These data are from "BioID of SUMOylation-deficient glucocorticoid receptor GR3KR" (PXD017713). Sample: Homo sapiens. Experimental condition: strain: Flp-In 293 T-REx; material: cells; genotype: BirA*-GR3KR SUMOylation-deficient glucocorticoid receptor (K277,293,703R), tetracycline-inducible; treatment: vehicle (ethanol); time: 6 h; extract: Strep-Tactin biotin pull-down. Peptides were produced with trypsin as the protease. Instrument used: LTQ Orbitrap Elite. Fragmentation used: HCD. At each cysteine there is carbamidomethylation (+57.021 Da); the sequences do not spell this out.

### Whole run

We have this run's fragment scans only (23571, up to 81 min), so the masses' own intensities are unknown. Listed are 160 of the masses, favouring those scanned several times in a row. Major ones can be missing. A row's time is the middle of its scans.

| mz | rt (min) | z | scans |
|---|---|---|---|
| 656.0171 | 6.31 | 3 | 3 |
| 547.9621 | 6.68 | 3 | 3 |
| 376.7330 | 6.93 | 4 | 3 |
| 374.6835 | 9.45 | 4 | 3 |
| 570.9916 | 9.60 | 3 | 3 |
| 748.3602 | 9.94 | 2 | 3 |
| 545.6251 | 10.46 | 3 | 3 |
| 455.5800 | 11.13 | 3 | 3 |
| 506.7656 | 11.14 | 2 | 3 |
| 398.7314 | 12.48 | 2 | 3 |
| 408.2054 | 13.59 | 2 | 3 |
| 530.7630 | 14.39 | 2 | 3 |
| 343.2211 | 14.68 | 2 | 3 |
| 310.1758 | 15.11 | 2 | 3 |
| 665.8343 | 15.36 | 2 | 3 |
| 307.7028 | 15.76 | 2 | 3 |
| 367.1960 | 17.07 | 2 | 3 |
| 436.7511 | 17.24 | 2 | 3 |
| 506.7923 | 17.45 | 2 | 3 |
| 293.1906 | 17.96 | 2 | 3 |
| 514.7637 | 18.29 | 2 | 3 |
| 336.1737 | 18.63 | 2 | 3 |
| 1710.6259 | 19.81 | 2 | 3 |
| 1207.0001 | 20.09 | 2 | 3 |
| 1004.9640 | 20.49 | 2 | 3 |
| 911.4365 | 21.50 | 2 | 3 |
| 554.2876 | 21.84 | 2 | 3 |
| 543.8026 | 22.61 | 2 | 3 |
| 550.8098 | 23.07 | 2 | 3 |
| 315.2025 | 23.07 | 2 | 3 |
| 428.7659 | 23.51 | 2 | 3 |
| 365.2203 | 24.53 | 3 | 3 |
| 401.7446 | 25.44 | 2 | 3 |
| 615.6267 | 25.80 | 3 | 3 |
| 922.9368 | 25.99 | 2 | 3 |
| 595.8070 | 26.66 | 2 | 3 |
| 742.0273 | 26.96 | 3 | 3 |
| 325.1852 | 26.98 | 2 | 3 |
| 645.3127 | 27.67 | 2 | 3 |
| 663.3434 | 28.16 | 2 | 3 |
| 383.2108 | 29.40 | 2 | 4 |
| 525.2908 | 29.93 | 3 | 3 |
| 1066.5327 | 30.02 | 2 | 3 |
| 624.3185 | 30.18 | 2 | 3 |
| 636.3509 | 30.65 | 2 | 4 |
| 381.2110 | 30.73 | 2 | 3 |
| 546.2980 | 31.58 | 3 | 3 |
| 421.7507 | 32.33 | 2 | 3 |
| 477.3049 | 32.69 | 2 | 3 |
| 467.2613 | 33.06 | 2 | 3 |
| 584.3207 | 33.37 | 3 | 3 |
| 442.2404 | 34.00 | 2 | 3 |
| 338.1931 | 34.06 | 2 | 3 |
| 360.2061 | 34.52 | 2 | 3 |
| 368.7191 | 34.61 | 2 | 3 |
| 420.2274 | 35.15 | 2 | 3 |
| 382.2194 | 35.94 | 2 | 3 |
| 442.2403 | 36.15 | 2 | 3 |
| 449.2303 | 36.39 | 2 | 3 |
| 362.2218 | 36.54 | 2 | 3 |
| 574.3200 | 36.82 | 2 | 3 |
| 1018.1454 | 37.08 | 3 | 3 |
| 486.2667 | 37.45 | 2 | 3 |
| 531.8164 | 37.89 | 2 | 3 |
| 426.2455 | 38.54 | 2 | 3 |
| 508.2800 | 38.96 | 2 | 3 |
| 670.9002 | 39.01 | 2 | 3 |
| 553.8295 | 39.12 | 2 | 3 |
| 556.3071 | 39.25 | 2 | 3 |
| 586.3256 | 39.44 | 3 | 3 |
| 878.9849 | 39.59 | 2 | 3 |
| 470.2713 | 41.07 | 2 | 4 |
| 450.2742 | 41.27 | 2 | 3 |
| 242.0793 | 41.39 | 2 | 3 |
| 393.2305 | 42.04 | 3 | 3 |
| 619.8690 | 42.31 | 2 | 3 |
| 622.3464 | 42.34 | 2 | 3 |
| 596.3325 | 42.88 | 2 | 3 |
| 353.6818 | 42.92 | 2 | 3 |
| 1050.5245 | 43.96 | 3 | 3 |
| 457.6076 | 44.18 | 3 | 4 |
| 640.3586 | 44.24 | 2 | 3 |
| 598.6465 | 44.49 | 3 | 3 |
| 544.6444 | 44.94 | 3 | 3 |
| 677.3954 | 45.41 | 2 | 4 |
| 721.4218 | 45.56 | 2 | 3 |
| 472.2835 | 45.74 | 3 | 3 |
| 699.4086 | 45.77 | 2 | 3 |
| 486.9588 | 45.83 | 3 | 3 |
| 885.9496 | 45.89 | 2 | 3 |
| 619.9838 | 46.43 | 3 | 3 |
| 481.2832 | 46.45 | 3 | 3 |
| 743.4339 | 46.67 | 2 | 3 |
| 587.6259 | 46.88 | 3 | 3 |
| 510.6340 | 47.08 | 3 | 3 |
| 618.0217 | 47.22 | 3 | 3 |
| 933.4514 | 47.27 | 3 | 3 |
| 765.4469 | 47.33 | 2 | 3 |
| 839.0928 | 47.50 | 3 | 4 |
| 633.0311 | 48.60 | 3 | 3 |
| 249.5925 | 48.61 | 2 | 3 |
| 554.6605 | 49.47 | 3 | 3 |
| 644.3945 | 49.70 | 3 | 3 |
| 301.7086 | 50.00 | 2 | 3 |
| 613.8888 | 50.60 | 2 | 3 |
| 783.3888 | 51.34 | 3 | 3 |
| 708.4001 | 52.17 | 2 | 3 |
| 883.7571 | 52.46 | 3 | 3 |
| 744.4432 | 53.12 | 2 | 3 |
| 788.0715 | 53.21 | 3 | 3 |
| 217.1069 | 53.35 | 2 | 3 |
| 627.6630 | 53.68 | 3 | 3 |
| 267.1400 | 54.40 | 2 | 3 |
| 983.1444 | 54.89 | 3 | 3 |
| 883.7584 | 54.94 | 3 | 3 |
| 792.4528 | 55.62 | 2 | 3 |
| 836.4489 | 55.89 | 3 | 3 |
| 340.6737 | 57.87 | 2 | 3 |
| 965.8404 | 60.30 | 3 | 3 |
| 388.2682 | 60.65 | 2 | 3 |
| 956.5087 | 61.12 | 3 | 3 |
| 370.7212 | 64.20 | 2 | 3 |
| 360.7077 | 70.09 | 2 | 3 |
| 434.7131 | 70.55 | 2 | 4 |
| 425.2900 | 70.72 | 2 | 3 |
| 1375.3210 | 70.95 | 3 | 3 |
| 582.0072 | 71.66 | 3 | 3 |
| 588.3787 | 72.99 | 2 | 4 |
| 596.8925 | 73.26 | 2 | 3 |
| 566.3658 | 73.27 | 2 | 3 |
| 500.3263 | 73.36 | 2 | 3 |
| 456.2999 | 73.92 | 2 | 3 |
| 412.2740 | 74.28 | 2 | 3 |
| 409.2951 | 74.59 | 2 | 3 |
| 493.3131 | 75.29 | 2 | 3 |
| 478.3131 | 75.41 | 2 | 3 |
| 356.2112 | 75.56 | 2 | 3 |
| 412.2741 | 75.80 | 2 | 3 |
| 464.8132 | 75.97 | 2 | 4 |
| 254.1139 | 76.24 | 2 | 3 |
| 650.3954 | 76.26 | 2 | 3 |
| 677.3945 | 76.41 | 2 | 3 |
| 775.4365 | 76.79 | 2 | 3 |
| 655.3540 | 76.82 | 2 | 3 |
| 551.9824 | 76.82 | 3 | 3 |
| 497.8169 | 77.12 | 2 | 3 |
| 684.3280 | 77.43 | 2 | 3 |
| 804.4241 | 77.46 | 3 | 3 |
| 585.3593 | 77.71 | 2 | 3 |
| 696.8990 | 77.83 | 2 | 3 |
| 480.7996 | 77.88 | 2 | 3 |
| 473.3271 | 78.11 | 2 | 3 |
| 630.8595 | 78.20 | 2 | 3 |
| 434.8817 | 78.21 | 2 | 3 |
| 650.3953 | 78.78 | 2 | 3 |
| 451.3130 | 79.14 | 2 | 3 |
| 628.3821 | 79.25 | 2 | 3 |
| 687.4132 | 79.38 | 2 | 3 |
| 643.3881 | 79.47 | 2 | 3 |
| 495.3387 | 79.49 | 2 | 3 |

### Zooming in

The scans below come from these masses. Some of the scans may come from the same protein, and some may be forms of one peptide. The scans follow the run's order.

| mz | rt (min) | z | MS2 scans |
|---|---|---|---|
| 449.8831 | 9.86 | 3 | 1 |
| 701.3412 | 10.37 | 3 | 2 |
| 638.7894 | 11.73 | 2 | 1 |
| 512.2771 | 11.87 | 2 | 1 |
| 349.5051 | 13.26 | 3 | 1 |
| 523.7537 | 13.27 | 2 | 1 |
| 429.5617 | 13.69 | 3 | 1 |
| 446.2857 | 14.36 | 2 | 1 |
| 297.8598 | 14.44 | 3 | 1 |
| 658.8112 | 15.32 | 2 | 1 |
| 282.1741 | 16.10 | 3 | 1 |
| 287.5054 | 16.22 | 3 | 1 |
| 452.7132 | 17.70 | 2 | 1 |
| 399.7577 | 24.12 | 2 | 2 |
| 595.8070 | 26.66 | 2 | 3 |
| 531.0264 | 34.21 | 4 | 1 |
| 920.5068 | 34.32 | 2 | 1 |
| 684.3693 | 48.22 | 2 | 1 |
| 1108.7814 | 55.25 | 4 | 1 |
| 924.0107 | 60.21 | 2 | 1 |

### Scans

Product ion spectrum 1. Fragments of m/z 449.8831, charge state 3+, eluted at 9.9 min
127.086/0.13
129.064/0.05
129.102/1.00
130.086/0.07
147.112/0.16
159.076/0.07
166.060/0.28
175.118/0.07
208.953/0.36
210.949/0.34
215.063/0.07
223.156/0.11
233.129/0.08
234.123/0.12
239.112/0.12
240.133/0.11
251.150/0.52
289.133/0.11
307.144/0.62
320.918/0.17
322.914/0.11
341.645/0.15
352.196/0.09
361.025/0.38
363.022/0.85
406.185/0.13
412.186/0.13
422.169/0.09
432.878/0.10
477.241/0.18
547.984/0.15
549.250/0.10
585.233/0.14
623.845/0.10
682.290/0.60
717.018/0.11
Sequence: IHTGEKPYDCK
Conf.: 0.99
Protein: Zinc finger protein 709 (ZNF709, Q8N972) (or a close relative)
Interpreted peaks:
127.086/0.13 ?
129.064/0.05 ?
129.102/1.00 y1-H2O
130.086/0.07 y1-NH3
147.112/0.16 y1
159.076/0.07 ?
166.060/0.28 ?
175.118/0.07 ?
208.953/0.36 ?
210.949/0.34 ?
215.063/0.07 ?
223.156/0.11 a2
233.129/0.08 ?
234.123/0.12 ?
239.112/0.12 ?
240.133/0.11 ?
251.150/0.52 b2
289.133/0.11 y2-H2O
307.144/0.62 y2
320.918/0.17 ?
322.914/0.11 ?
341.645/0.15 y5++
352.196/0.09 b3
361.025/0.38 ?
363.022/0.85 ?
406.185/0.13 ?
412.186/0.13 y10+++
422.169/0.09 y3
432.878/0.10 ?
477.241/0.18 ?
547.984/0.15 ?
549.250/0.10 y9++
585.233/0.14 y4
623.845/0.10 ?
682.290/0.60 y5
717.018/0.11 ?

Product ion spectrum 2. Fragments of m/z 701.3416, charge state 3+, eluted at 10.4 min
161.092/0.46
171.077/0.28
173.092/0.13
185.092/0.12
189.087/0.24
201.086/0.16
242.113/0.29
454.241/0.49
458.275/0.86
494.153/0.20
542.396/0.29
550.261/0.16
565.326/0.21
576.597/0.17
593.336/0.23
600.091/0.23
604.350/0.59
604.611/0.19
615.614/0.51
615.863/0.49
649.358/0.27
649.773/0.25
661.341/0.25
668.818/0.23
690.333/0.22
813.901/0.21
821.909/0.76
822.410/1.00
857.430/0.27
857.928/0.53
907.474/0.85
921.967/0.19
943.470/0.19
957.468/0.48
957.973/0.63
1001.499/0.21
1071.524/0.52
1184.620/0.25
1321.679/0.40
Sequence: TSAEAPSHHLQQQQQQQR
Conf.: 0.90
Protein: TBC1 domain family member 5 (TBC1D5, Q92609)
Interpreted peaks:
161.092/0.46 a2
171.077/0.28 b2-H2O
173.092/0.13 ?
185.092/0.12 ?
189.087/0.24 b2
201.086/0.16 ?
242.113/0.29 b3-H2O
454.241/0.49 ?
458.275/0.86 ?
494.153/0.20 ?
542.396/0.29 ?
550.261/0.16 ?
565.326/0.21 ?
576.597/0.17 ?
593.336/0.23 ?
600.091/0.23 ?
604.350/0.59 ?
604.611/0.19 ?
615.614/0.51 ?
615.863/0.49 ?
649.358/0.27 ?
649.773/0.25 ?
661.341/0.25 y10++
668.818/0.23 ?
690.333/0.22 ?
813.901/0.21 ?
821.909/0.76 y13++
822.410/1.00 y13++ iso1
857.430/0.27 y14++
857.928/0.53 y14++ iso1
907.474/0.85 ?
921.967/0.19 ?
943.470/0.19 y7
957.468/0.48 y16++
957.973/0.63 y16++ iso1
1001.499/0.21 ?
1071.524/0.52 y8
1184.620/0.25 y9
1321.679/0.40 y10

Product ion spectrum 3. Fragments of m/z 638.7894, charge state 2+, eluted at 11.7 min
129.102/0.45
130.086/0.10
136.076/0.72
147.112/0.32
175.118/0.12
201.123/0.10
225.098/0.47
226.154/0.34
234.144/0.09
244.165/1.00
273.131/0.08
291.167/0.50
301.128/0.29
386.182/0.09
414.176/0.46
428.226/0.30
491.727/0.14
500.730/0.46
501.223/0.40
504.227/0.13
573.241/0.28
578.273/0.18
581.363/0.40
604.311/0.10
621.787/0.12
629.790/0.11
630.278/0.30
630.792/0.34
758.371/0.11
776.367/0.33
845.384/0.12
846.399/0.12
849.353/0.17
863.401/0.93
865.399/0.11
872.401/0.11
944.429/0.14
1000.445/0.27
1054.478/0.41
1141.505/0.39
Sequence: (ac)-AYHSGYGAHGSK
Conf.: 0.99
Protein: Protein YIF1A (YIF1A, O95070)
Interpreted peaks:
129.102/0.45 y1-H2O
130.086/0.10 y1-NH3
136.076/0.72 Y immonium
147.112/0.32 y1
175.118/0.12 ?
201.123/0.10 ?
225.098/0.47 internal-HS
226.154/0.34 ?
234.144/0.09 y2
244.165/1.00 ?
273.131/0.08 ?
291.167/0.50 y3
301.128/0.29 internal-YH
386.182/0.09 a3
414.176/0.46 b3
428.226/0.30 y4
491.727/0.14 y10-H2O++
500.730/0.46 y10++
501.223/0.40 ?
504.227/0.13 ?
573.241/0.28 ?
578.273/0.18 ?
581.363/0.40 ?
604.311/0.10 ?
621.787/0.12 ?
629.790/0.11 precursor-H2O++
630.278/0.30 precursor-NH3++
630.792/0.34 ?
758.371/0.11 ?
776.367/0.33 y8
845.384/0.12 y9-H2O
846.399/0.12 ?
849.353/0.17 b8
863.401/0.93 y9
865.399/0.11 ?
872.401/0.11 ?
944.429/0.14 ?
1000.445/0.27 y10
1054.478/0.41 ?
1141.505/0.39 ?

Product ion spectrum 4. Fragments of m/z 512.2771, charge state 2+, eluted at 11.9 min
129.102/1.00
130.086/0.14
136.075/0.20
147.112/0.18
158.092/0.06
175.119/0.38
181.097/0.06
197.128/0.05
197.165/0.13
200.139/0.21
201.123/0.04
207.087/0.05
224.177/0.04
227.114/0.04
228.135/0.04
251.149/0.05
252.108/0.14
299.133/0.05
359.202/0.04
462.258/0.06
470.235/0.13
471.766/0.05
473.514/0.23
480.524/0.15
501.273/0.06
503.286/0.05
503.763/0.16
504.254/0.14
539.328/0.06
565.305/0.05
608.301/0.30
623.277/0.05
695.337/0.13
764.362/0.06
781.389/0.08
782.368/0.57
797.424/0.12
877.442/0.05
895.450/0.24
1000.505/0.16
Sequence: KLSSPSNYK
Conf.: 0.99
Protein: Interferon-induced protein with tetratricopeptide repeats 5 (IFIT5, Q13325)
Interpreted peaks:
129.102/1.00 y1-H2O
130.086/0.14 y1-NH3
136.075/0.20 Y immonium
147.112/0.18 y1
158.092/0.06 ?
175.119/0.38 ?
181.097/0.06 ?
197.128/0.05 ?
197.165/0.13 ?
200.139/0.21 ?
201.123/0.04 ?
207.087/0.05 ?
224.177/0.04 b2-H2O
227.114/0.04 ?
228.135/0.04 ?
251.149/0.05 ?
252.108/0.14 ?
299.133/0.05 internal-PSN
359.202/0.04 ?
462.258/0.06 ?
470.235/0.13 ?
471.766/0.05 ?
473.514/0.23 ?
480.524/0.15 ?
501.273/0.06 ?
503.286/0.05 ?
503.763/0.16 precursor-NH3++
504.254/0.14 ?
539.328/0.06 ?
565.305/0.05 ?
608.301/0.30 y5
623.277/0.05 ?
695.337/0.13 y6
764.362/0.06 y7-H2O
781.389/0.08 ?
782.368/0.57 y7
797.424/0.12 ?
877.442/0.05 b8
895.450/0.24 y8
1000.505/0.16 ?

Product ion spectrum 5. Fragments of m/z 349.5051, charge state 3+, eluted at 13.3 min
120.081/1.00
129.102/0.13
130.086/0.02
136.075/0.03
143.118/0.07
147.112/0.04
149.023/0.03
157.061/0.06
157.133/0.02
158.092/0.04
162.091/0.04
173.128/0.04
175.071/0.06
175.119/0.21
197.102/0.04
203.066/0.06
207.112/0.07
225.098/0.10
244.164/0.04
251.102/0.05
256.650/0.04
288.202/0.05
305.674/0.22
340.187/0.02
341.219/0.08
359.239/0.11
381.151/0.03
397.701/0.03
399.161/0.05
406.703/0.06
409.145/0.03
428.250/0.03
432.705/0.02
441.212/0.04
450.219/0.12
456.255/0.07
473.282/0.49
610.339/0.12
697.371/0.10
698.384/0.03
Sequence: FSDSHNALR
Conf.: 0.99
Protein: Nuclear pore membrane glycoprotein 210 (NUP210, Q8TEM1)
Interpreted peaks:
120.081/1.00 F immonium
129.102/0.13 ?
130.086/0.02 ?
136.075/0.03 ?
143.118/0.07 ?
147.112/0.04 ?
149.023/0.03 ?
157.061/0.06 ?
157.133/0.02 ?
158.092/0.04 y1-NH3
162.091/0.04 ?
173.128/0.04 ?
175.071/0.06 internal-SD-CO
175.119/0.21 y1
197.102/0.04 internal-SH-CO
203.066/0.06 internal-SD
207.112/0.07 a2
225.098/0.10 internal-SH
244.164/0.04 ?
251.102/0.05 ?
256.650/0.04 ?
288.202/0.05 y2
305.674/0.22 y5++
340.187/0.02 y6-H2O++
341.219/0.08 ?
359.239/0.11 y3
381.151/0.03 ?
397.701/0.03 y7-H2O++
399.161/0.05 ?
406.703/0.06 y7++
409.145/0.03 ?
428.250/0.03 ?
432.705/0.02 ?
441.212/0.04 y8-H2O++
450.219/0.12 y8++
456.255/0.07 y4-NH3
473.282/0.49 y4
610.339/0.12 y5
697.371/0.10 y6
698.384/0.03 ?

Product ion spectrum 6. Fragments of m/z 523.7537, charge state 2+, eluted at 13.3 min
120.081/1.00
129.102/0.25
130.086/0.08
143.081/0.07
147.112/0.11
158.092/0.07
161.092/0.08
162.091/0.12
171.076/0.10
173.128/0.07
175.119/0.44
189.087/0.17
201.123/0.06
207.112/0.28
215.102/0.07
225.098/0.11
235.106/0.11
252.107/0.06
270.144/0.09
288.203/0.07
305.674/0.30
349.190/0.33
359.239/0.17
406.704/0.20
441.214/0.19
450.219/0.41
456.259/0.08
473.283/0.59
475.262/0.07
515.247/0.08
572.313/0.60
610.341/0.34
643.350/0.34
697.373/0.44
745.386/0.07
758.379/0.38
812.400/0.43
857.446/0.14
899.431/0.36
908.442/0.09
Same neutral mass as scan 5, at another charge and at about the same time. Shared peaks include scan 5's y2, y3, y4, y5, y5++, y6, y7++ and y8++.
Sequence: FSDSHNALR
Conf.: 0.99
Protein: Nuclear pore membrane glycoprotein 210 (NUP210, Q8TEM1)
Interpreted peaks:
120.081/1.00 F immonium
129.102/0.25 ?
130.086/0.08 ?
143.081/0.07 ?
147.112/0.11 ?
158.092/0.07 y1-NH3
161.092/0.08 ?
162.091/0.12 ?
171.076/0.10 ?
173.128/0.07 ?
175.119/0.44 y1
189.087/0.17 ?
201.123/0.06 ?
207.112/0.28 a2
215.102/0.07 ?
225.098/0.11 internal-SH
235.106/0.11 b2
252.107/0.06 internal-HN
270.144/0.09 ?
288.203/0.07 y2
305.674/0.30 y5++
349.190/0.33 y6++
359.239/0.17 y3
406.704/0.20 y7++
441.214/0.19 y8-H2O++
450.219/0.41 y8++
456.259/0.08 y4-NH3
473.283/0.59 y4
475.262/0.07 ?
515.247/0.08 ?
572.313/0.60 ?
610.341/0.34 y5
643.350/0.34 ?
697.373/0.44 y6
745.386/0.07 ?
758.379/0.38 ?
812.400/0.43 y7
857.446/0.14 ?
899.431/0.36 y8
908.442/0.09 ?
Further peaks fit a co-eluting peptide: STVDAPTAAGR, charge 2, m/z 523.27; its peaks: 189.09 [b2] | 475.26 [y5] | 572.31 [y6] | 643.35 [y7] | 758.38 [y8] | 857.45 [y9]

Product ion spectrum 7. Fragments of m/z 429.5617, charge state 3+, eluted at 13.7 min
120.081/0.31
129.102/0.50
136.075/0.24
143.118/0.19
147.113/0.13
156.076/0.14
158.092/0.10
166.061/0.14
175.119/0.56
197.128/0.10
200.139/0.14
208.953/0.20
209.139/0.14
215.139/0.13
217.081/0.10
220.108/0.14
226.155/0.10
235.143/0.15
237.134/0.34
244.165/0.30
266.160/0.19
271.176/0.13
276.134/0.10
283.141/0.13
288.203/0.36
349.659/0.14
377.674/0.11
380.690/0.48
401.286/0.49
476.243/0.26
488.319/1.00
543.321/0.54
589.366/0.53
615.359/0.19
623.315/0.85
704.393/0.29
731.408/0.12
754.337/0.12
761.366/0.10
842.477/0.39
Sequence: HKSETDTSLIR
Conf.: 0.98
Protein: T-complex protein 1 subunit zeta (CCT6A, P40227)
Interpreted peaks:
120.081/0.31 ?
129.102/0.50 ?
136.075/0.24 ?
143.118/0.19 ?
147.113/0.13 ?
156.076/0.14 ?
158.092/0.10 y1-NH3
166.061/0.14 ?
175.119/0.56 y1
197.128/0.10 ?
200.139/0.14 ?
208.953/0.20 ?
209.139/0.14 ?
215.139/0.13 ?
217.081/0.10 ?
220.108/0.14 ?
226.155/0.10 ?
235.143/0.15 ?
237.134/0.34 ?
244.165/0.30 ?
266.160/0.19 b2
271.176/0.13 y2-NH3
276.134/0.10 ?
283.141/0.13 b5-H2O++
288.203/0.36 y2
349.659/0.14 b6++
377.674/0.11 ?
380.690/0.48 ?
401.286/0.49 y3
476.243/0.26 ?
488.319/1.00 y4
543.321/0.54 ?
589.366/0.53 y5
615.359/0.19 ?
623.315/0.85 ?
704.393/0.29 y6
731.408/0.12 ?
754.337/0.12 ?
761.366/0.10 ?
842.477/0.39 ?

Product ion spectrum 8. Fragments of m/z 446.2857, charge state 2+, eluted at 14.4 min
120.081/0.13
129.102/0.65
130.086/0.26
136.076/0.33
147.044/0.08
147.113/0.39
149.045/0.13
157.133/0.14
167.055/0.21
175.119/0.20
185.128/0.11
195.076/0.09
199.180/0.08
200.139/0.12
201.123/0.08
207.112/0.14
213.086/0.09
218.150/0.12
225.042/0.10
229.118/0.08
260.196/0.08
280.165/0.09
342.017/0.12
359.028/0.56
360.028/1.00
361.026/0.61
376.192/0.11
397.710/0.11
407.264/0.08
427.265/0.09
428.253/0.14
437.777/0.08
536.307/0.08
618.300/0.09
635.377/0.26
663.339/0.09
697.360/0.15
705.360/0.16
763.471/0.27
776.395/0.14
Sequence: KKVEFLK
Conf.: 0.99
Protein: FACT complex subunit SPT16 (SUPT16H, Q9Y5B9)
Interpreted peaks:
120.081/0.13 F immonium
129.102/0.65 y1-H2O
130.086/0.26 y1-NH3
136.076/0.33 ?
147.044/0.08 ?
147.113/0.39 y1
149.045/0.13 ?
157.133/0.14 ?
167.055/0.21 ?
175.119/0.20 ?
185.128/0.11 ?
195.076/0.09 ?
199.180/0.08 ?
200.139/0.12 ?
201.123/0.08 ?
207.112/0.14 ?
213.086/0.09 ?
218.150/0.12 ?
225.042/0.10 ?
229.118/0.08 ?
260.196/0.08 y2
280.165/0.09 ?
342.017/0.12 ?
359.028/0.56 ?
360.028/1.00 ?
361.026/0.61 ?
376.192/0.11 ?
397.710/0.11 ?
407.264/0.08 y3
427.265/0.09 ?
428.253/0.14 ?
437.777/0.08 precursor-NH3++
536.307/0.08 y4
618.300/0.09 ?
635.377/0.26 y5
663.339/0.09 ?
697.360/0.15 ?
705.360/0.16 ?
763.471/0.27 y6
776.395/0.14 ?

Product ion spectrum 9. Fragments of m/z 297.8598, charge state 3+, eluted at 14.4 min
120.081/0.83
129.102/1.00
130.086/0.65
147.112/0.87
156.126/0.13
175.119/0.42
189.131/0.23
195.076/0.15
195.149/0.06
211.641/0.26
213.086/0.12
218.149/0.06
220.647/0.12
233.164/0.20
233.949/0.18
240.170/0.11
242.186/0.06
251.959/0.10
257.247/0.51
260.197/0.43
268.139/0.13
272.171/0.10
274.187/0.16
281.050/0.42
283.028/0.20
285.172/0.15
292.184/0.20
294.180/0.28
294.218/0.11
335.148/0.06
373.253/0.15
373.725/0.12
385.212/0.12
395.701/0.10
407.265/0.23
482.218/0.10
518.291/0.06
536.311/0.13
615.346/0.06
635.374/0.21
The same neutral mass as scan 8, in a different charge state and at about the same time. Recurring here: that scan's y1, y2, y3, y4 and y5.
Sequence: KKVEFLK
Conf.: 0.99
Protein: FACT complex subunit SPT16 (SUPT16H, Q9Y5B9)
Interpreted peaks:
120.081/0.83 F immonium
129.102/1.00 b2++
130.086/0.65 y1-NH3
147.112/0.87 y1
156.126/0.13 ?
175.119/0.42 ?
189.131/0.23 ?
195.076/0.15 ?
195.149/0.06 ?
211.641/0.26 ?
213.086/0.12 ?
218.149/0.06 ?
220.647/0.12 ?
233.164/0.20 ?
233.949/0.18 ?
240.170/0.11 b2-NH3
242.186/0.06 y2-H2O
251.959/0.10 ?
257.247/0.51 ?
260.197/0.43 y2
268.139/0.13 ?
272.171/0.10 ?
274.187/0.16 ?
281.050/0.42 ?
283.028/0.20 ?
285.172/0.15 ?
292.184/0.20 precursor-NH3+++
294.180/0.28 ?
294.218/0.11 ?
335.148/0.06 ?
373.253/0.15 ?
373.725/0.12 y6-NH3++
385.212/0.12 ?
395.701/0.10 ?
407.265/0.23 y3
482.218/0.10 ?
518.291/0.06 ?
536.311/0.13 y4
615.346/0.06 b5-NH3
635.374/0.21 y5

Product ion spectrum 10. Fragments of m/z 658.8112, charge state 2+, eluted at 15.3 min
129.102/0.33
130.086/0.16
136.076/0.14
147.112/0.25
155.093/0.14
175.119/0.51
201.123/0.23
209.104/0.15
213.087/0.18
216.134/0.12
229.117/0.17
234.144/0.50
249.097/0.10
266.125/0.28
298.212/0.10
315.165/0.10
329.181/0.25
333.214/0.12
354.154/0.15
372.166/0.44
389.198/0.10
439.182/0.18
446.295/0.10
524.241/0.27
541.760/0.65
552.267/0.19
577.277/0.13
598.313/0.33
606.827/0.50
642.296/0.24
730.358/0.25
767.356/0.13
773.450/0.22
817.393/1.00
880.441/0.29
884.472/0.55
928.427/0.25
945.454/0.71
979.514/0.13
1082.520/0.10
Sequence: YAHQSGFHVDR
Conf.: 0.99
Protein: Isoleucine--tRNA ligase, cytoplasmic (IARS1, P41252)
Interpreted peaks:
129.102/0.33 ?
130.086/0.16 ?
136.076/0.14 Y immonium
147.112/0.25 ?
155.093/0.14 ?
175.119/0.51 y1
201.123/0.23 ?
209.104/0.15 internal-AH
213.087/0.18 ?
216.134/0.12 ?
229.117/0.17 ?
234.144/0.50 ?
249.097/0.10 ?
266.125/0.28 internal-HQ
298.212/0.10 ?
315.165/0.10 ?
329.181/0.25 ?
333.214/0.12 ?
354.154/0.15 b3-H2O
372.166/0.44 b3
389.198/0.10 ?
439.182/0.18 ?
446.295/0.10 ?
524.241/0.27 ?
541.760/0.65 y9++
552.267/0.19 ?
577.277/0.13 y10++
598.313/0.33 ?
606.827/0.50 ?
642.296/0.24 ?
730.358/0.25 y6
767.356/0.13 ?
773.450/0.22 ?
817.393/1.00 y7
880.441/0.29 ?
884.472/0.55 ?
928.427/0.25 y8-NH3
945.454/0.71 y8
979.514/0.13 ?
1082.520/0.10 y9

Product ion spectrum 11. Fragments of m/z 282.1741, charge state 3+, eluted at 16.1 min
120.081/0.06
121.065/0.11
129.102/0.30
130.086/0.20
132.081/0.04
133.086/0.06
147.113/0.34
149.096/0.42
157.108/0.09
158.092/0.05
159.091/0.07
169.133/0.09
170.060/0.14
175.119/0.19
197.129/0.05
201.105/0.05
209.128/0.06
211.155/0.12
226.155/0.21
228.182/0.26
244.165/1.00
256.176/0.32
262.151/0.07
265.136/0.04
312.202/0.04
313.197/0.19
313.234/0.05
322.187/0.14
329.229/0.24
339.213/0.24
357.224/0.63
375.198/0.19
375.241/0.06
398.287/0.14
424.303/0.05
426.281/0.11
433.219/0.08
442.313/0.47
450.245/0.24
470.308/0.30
Sequence: RVTIMPK
Conf.: 0.99
Protein: Histone H3.1 (H3C1, P68431) (or a close relative)
Interpreted peaks:
120.081/0.06 b2-NH3++
121.065/0.11 ?
129.102/0.30 y1-H2O
130.086/0.20 y1-NH3
132.081/0.04 ?
133.086/0.06 ?
147.113/0.34 y1
149.096/0.42 ?
157.108/0.09 ?
158.092/0.05 ?
159.091/0.07 ?
169.133/0.09 ?
170.060/0.14 ?
175.119/0.19 ?
197.129/0.05 ?
201.105/0.05 ?
209.128/0.06 ?
211.155/0.12 ?
226.155/0.21 y2-H2O
228.182/0.26 a2
244.165/1.00 y2
256.176/0.32 b2
262.151/0.07 ?
265.136/0.04 ?
312.202/0.04 ?
313.197/0.19 ?
313.234/0.05 ?
322.187/0.14 ?
329.229/0.24 a3
339.213/0.24 b3-H2O
357.224/0.63 b3
375.198/0.19 ?
375.241/0.06 ?
398.287/0.14 ?
424.303/0.05 ?
426.281/0.11 ?
433.219/0.08 ?
442.313/0.47 a4
450.245/0.24 ?
470.308/0.30 b4

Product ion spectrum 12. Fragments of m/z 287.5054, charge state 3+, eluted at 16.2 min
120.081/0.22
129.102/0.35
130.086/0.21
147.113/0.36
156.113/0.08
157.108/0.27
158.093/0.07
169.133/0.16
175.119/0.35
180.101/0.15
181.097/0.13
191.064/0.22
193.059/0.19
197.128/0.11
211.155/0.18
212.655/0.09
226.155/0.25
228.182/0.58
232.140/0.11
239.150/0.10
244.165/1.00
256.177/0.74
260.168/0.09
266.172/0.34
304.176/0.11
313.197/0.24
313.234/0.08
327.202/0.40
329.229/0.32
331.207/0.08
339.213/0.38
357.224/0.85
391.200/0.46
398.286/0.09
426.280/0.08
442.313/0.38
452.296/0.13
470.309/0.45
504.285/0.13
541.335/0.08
Compared with scan 11, the neutral mass is about 15.99 Da heavier. Shared peaks include that scan's b2, b3, b4, y1 and y2.
Sequence: RVTIM(ox)PK
Conf.: 0.99
Protein: Histone H3.1 (H3C1, P68431) (or a close relative)
Interpreted peaks:
120.081/0.22 b2-NH3++
129.102/0.35 y1-H2O
130.086/0.21 y1-NH3
147.113/0.36 y1
156.113/0.08 ?
157.108/0.27 ?
158.093/0.07 ?
169.133/0.16 ?
175.119/0.35 ?
180.101/0.15 ?
181.097/0.13 ?
191.064/0.22 ?
193.059/0.19 ?
197.128/0.11 ?
211.155/0.18 ?
212.655/0.09 ?
226.155/0.25 y2-H2O
228.182/0.58 a2
232.140/0.11 ?
239.150/0.10 b2-NH3
244.165/1.00 y2
256.177/0.74 b2
260.168/0.09 ?
266.172/0.34 precursor-CH4SO+++
304.176/0.11 ?
313.197/0.24 ?
313.234/0.08 ?
327.202/0.40 y3-CH4SO
329.229/0.32 a3
331.207/0.08 ?
339.213/0.38 b3-H2O
357.224/0.85 b3
391.200/0.46 y3
398.286/0.09 ?
426.280/0.08 ?
442.313/0.38 a4
452.296/0.13 b4-H2O
470.309/0.45 b4
504.285/0.13 y4
541.335/0.08 y5-CH4SO

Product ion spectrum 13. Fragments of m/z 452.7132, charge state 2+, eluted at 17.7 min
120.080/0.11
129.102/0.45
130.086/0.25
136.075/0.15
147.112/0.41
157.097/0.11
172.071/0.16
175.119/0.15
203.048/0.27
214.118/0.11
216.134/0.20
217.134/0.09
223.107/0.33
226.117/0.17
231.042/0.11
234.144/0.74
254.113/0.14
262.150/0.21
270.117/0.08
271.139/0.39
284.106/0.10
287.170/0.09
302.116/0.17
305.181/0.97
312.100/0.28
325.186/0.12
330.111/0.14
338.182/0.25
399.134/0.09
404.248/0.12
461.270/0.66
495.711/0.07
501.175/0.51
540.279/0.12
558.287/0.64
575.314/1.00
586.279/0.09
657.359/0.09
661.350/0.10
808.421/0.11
Sequence: (pyro)-QTACGTVGK
Conf.: 0.35
Competing matches: something unlisted, probability 0.65
Protein: Endogenous retroviral envelope protein HEMO (ERVMER34-1, Q9H9K5), if the peptide is right
Interpreted peaks:
120.080/0.11 ?
129.102/0.45 y1-H2O
130.086/0.25 y1-NH3
136.075/0.15 ?
147.112/0.41 y1
157.097/0.11 ?
172.071/0.16 ?
175.119/0.15 ?
203.048/0.27 ?
214.118/0.11 ?
216.134/0.20 ?
217.134/0.09 ?
223.107/0.33 ?
226.117/0.17 ?
231.042/0.11 ?
234.144/0.74 ?
254.113/0.14 ?
262.150/0.21 ?
270.117/0.08 ?
271.139/0.39 ?
284.106/0.10 ?
287.170/0.09 ?
302.116/0.17 ?
305.181/0.97 ?
312.100/0.28 ?
325.186/0.12 ?
330.111/0.14 ?
338.182/0.25 ?
399.134/0.09 ?
404.248/0.12 y4
461.270/0.66 y5
495.711/0.07 ?
501.175/0.51 b5
540.279/0.12 ?
558.287/0.64 ?
575.314/1.00 ?
586.279/0.09 ?
657.359/0.09 ?
661.350/0.10 ?
808.421/0.11 ?

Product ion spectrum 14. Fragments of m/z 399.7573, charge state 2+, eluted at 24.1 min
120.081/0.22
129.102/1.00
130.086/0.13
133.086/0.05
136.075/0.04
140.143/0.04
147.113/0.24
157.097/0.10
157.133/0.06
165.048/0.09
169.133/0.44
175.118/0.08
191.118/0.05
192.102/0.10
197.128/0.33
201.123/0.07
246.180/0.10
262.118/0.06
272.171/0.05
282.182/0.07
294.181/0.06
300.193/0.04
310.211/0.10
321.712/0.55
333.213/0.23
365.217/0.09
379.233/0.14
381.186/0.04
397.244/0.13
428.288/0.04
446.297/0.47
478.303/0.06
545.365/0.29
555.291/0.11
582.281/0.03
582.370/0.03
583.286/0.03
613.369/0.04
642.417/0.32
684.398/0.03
Sequence: GVPVISVK
Conf.: 0.99
Protein: Scaffold attachment factor B1 (SAFB, Q15424)
Interpreted peaks:
120.081/0.22 ?
129.102/1.00 a2
130.086/0.13 y1-NH3
133.086/0.05 ?
136.075/0.04 ?
140.143/0.04 ?
147.113/0.24 y1
157.097/0.10 b2
157.133/0.06 ?
165.048/0.09 ?
169.133/0.44 internal-VP-CO
175.118/0.08 ?
191.118/0.05 ?
192.102/0.10 ?
197.128/0.33 internal-VP
201.123/0.07 internal-IS
246.180/0.10 y2
262.118/0.06 ?
272.171/0.05 ?
282.182/0.07 internal-VIS-H2O
294.181/0.06 ?
300.193/0.04 internal-VIS
310.211/0.10 internal-PVI
321.712/0.55 y6++
333.213/0.23 y3
365.217/0.09 ?
379.233/0.14 ?
381.186/0.04 ?
397.244/0.13 internal-PVIS
428.288/0.04 y4-H2O
446.297/0.47 y4
478.303/0.06 ?
545.365/0.29 y5
555.291/0.11 ?
582.281/0.03 ?
582.370/0.03 ?
583.286/0.03 ?
613.369/0.04 ?
642.417/0.32 y6
684.398/0.03 ?

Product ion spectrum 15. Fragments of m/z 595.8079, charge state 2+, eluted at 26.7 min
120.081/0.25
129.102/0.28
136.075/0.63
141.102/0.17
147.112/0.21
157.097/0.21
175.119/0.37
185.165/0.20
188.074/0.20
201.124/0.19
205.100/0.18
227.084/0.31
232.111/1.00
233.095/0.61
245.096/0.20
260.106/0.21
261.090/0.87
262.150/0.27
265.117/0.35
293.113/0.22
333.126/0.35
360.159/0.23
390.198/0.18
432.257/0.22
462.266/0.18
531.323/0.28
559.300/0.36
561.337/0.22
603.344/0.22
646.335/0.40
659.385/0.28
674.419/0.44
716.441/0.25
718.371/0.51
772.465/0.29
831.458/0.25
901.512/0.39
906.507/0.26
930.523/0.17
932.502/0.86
Sequence: MEVISLQNEK
Conf.: 0.99
Protein: DNA repair protein RAD50 (RAD50, Q92878)
Interpreted peaks:
120.081/0.25 ?
129.102/0.28 y1-H2O
136.075/0.63 ?
141.102/0.17 ?
147.112/0.21 y1
157.097/0.21 ?
175.119/0.37 ?
185.165/0.20 ?
188.074/0.20 ?
201.124/0.19 ?
205.100/0.18 ?
227.084/0.31 ?
232.111/1.00 ?
233.095/0.61 a2
245.096/0.20 ?
260.106/0.21 ?
261.090/0.87 b2
262.150/0.27 ?
265.117/0.35 ?
293.113/0.22 ?
333.126/0.35 ?
360.159/0.23 b3
390.198/0.18 y3
432.257/0.22 ?
462.266/0.18 ?
531.323/0.28 ?
559.300/0.36 ?
561.337/0.22 ?
603.344/0.22 ?
646.335/0.40 ?
659.385/0.28 ?
674.419/0.44 ?
716.441/0.25 ?
718.371/0.51 y6
772.465/0.29 ?
831.458/0.25 y7
901.512/0.39 ?
906.507/0.26 ?
930.523/0.17 y8
932.502/0.86 ?

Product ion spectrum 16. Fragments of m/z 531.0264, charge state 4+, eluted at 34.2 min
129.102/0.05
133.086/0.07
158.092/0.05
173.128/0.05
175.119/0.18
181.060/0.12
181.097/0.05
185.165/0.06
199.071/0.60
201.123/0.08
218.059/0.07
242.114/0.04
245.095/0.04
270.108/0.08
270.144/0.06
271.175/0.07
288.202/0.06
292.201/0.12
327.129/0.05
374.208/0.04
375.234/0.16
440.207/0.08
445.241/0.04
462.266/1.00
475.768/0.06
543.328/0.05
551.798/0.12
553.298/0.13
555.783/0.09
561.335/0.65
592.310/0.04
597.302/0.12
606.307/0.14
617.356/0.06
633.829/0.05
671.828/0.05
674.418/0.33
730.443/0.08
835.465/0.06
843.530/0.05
Sequence: KTESIDVMDAVGSNIVVSTR
Conf.: 0.60
Competing matches: something unlisted, probability 0.40
Protein: NADH-ubiquinone oxidoreductase 75 kDa subunit, mitochondrial (NDUFS1, P28331), if the peptide is right
Interpreted peaks:
129.102/0.05 ?
133.086/0.07 ?
158.092/0.05 y1-NH3
173.128/0.05 internal-SI-CO
175.119/0.18 y1
181.060/0.12 ?
181.097/0.05 ?
185.165/0.06 ?
199.071/0.60 ?
201.123/0.08 internal-SI
218.059/0.07 ?
242.114/0.04 ?
245.095/0.04 ?
270.108/0.08 ?
270.144/0.06 ?
271.175/0.07 ?
288.202/0.06 ?
292.201/0.12 ?
327.129/0.05 ?
374.208/0.04 ?
375.234/0.16 ?
440.207/0.08 ?
445.241/0.04 y4-NH3
462.266/1.00 y4
475.768/0.06 ?
543.328/0.05 y5-H2O
551.798/0.12 ?
553.298/0.13 ?
555.783/0.09 ?
561.335/0.65 y5
592.310/0.04 ?
597.302/0.12 ?
606.307/0.14 ?
617.356/0.06 ?
633.829/0.05 ?
671.828/0.05 ?
674.418/0.33 y6
730.443/0.08 ?
835.465/0.06 ?
843.530/0.05 ?

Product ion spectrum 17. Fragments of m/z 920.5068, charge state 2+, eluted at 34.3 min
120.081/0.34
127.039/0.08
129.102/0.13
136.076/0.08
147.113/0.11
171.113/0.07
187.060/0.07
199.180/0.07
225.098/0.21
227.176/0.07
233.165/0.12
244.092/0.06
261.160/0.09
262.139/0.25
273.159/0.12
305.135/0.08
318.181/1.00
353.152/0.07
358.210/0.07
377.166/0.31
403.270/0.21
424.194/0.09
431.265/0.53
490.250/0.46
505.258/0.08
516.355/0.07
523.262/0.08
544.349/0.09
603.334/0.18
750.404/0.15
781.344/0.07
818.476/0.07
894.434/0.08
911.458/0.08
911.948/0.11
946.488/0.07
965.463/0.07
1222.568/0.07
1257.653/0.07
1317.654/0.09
Sequence: ILQDIASGSHPFSQVLK
Conf.: 0.55
Competing matches: something unlisted, probability 0.45
Protein: NADH-ubiquinone oxidoreductase 75 kDa subunit, mitochondrial (NDUFS1, P28331), if the peptide is right
Interpreted peaks:
120.081/0.34 F immonium
127.039/0.08 ?
129.102/0.13 y1-H2O
136.076/0.08 ?
147.113/0.11 y1
171.113/0.07 ?
187.060/0.07 ?
199.180/0.07 a2
225.098/0.21 ?
227.176/0.07 b2
233.165/0.12 ?
244.092/0.06 ?
261.160/0.09 ?
262.139/0.25 ?
273.159/0.12 ?
305.135/0.08 ?
318.181/1.00 ?
353.152/0.07 ?
358.210/0.07 ?
377.166/0.31 ?
403.270/0.21 ?
424.194/0.09 ?
431.265/0.53 ?
490.250/0.46 ?
505.258/0.08 ?
516.355/0.07 ?
523.262/0.08 ?
544.349/0.09 ?
603.334/0.18 ?
750.404/0.15 ?
781.344/0.07 ?
818.476/0.07 y7
894.434/0.08 ?
911.458/0.08 ?
911.948/0.11 ?
946.488/0.07 ?
965.463/0.07 ?
1222.568/0.07 ?
1257.653/0.07 y12
1317.654/0.09 ?

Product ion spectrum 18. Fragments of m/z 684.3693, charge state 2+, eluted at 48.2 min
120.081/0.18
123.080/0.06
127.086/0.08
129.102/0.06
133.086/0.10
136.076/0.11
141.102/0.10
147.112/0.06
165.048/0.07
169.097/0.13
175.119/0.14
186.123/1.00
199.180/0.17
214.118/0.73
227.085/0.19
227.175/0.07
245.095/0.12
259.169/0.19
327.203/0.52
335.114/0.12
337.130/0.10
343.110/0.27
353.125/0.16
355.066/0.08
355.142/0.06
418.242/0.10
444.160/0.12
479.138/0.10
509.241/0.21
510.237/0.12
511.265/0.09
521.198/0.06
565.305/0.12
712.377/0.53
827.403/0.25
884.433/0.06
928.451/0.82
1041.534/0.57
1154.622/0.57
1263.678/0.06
Sequence: NVLITDFFGSVR
Conf.: 0.99
Protein: GPI-anchor transamidase (PIGK, Q92643)
Interpreted peaks:
120.081/0.18 F immonium
123.080/0.06 ?
127.086/0.08 ?
129.102/0.06 ?
133.086/0.10 ?
136.076/0.11 ?
141.102/0.10 ?
147.112/0.06 ?
165.048/0.07 ?
169.097/0.13 ?
175.119/0.14 y1
186.123/1.00 a2
199.180/0.17 internal-LI-CO
214.118/0.73 b2
227.085/0.19 ?
227.175/0.07 internal-LI
245.095/0.12 ?
259.169/0.19 ?
327.203/0.52 b3
335.114/0.12 ?
337.130/0.10 ?
343.110/0.27 ?
353.125/0.16 ?
355.066/0.08 ?
355.142/0.06 ?
418.242/0.10 y4
444.160/0.12 ?
479.138/0.10 ?
509.241/0.21 ?
510.237/0.12 ?
511.265/0.09 ?
521.198/0.06 ?
565.305/0.12 y5
712.377/0.53 y6
827.403/0.25 y7
884.433/0.06 ?
928.451/0.82 y8
1041.534/0.57 y9
1154.622/0.57 y10
1263.678/0.06 ?

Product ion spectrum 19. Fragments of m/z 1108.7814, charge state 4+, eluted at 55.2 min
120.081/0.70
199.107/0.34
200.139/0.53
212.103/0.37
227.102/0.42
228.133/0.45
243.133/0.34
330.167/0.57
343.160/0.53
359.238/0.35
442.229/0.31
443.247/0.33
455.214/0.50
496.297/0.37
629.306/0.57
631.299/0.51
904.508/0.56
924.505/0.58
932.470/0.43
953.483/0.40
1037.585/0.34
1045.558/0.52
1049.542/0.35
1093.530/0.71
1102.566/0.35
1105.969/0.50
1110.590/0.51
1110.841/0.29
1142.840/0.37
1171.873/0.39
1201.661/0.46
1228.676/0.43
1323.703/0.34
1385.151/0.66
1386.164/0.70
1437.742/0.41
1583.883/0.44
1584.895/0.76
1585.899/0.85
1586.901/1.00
Sequence: TDLLLDSESQGSGVFLPELDEPEYCNAQNTALWELHALR as its M+1 isotope
Conf.: 0.55
Competing matches: something unlisted, probability 0.45
Protein: Nucleolar complex protein 3 homolog (NOC3L, Q8WTT2), if the peptide is right
Interpreted peaks:
120.081/0.70 F immonium
199.107/0.34 ?
200.139/0.53 ?
212.103/0.37 ?
227.102/0.42 ?
228.133/0.45 ?
243.133/0.34 ?
330.167/0.57 b3
343.160/0.53 ?
359.238/0.35 y3
442.229/0.31 ?
443.247/0.33 b4
455.214/0.50 internal-PELD
496.297/0.37 y4
629.306/0.57 ?
631.299/0.51 ?
904.508/0.56 ?
924.505/0.58 y7
932.470/0.43 ?
953.483/0.40 ?
1037.585/0.34 y8
1045.558/0.52 ?
1049.542/0.35 ?
1093.530/0.71 y18++
1102.566/0.35 ?
1105.969/0.50 ?
1110.590/0.51 ?
1110.841/0.29 ?
1142.840/0.37 ?
1171.873/0.39 ?
1201.661/0.46 ?
1228.676/0.43 ?
1323.703/0.34 y11
1385.151/0.66 y23++
1386.164/0.70 ?
1437.742/0.41 ?
1583.883/0.44 ?
1584.895/0.76 ?
1585.899/0.85 ?
1586.901/1.00 ?

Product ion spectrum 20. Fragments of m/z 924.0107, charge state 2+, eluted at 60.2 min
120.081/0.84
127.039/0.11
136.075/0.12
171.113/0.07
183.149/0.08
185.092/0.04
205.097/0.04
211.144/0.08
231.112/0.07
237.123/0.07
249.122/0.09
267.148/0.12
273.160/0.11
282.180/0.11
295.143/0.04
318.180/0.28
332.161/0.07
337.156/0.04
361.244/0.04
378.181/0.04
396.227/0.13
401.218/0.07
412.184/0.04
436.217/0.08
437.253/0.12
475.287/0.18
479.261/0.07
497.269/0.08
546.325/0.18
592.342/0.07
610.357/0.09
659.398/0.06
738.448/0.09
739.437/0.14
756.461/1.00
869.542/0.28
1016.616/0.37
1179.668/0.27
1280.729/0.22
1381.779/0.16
Sequence: unknown

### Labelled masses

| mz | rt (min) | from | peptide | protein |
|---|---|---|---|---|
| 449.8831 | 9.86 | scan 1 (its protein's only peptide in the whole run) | IHTGEKPYDCK | ZNF709 (or a close relative) (rests on one peptide) |
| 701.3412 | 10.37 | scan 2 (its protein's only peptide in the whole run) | TSAEAPSHHLQQQQQQQR | TBC1D5 (rests on one peptide) |
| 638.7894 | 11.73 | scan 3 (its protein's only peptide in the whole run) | (ac)-AYHSGYGAHGSK | YIF1A (rests on one peptide) |
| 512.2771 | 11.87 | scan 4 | KLSSPSNYK | IFIT5 |
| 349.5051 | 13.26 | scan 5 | FSDSHNALR | NUP210 |
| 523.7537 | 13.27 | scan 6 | FSDSHNALR | NUP210 |
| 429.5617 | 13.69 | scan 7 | HKSETDTSLIR | CCT6A |
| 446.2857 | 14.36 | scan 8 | KKVEFLK | SUPT16H |
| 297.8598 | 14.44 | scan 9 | KKVEFLK | SUPT16H |
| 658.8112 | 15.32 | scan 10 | YAHQSGFHVDR | IARS1 |
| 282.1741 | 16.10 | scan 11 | RVTIMPK | H3C1 (or a close relative) |
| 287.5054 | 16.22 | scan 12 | RVTIM(ox)PK | H3C1 (or a close relative) |
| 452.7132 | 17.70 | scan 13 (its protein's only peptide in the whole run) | (pyro)-QTACGTVGK (only a guess) | ERVMER34-1, if the peptide is right (rests on one peptide) |
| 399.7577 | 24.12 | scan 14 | GVPVISVK | SAFB |
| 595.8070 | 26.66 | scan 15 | MEVISLQNEK | RAD50 |
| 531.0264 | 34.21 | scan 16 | KTESIDVMDAVGSNIVVSTR (uncertain) | NDUFS1, if the peptide is right |
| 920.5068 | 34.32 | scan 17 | ILQDIASGSHPFSQVLK (uncertain) | NDUFS1, if the peptide is right |
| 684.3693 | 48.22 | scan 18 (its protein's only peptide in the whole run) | NVLITDFFGSVR | PIGK (rests on one peptide) |
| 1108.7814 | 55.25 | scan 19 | TDLLLDSESQGSGVFLPELDEPEYCNAQNTALWELHALR as its M+1 isotope (uncertain) | NOC3L, if the peptide is right |
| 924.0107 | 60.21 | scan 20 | unknown | - |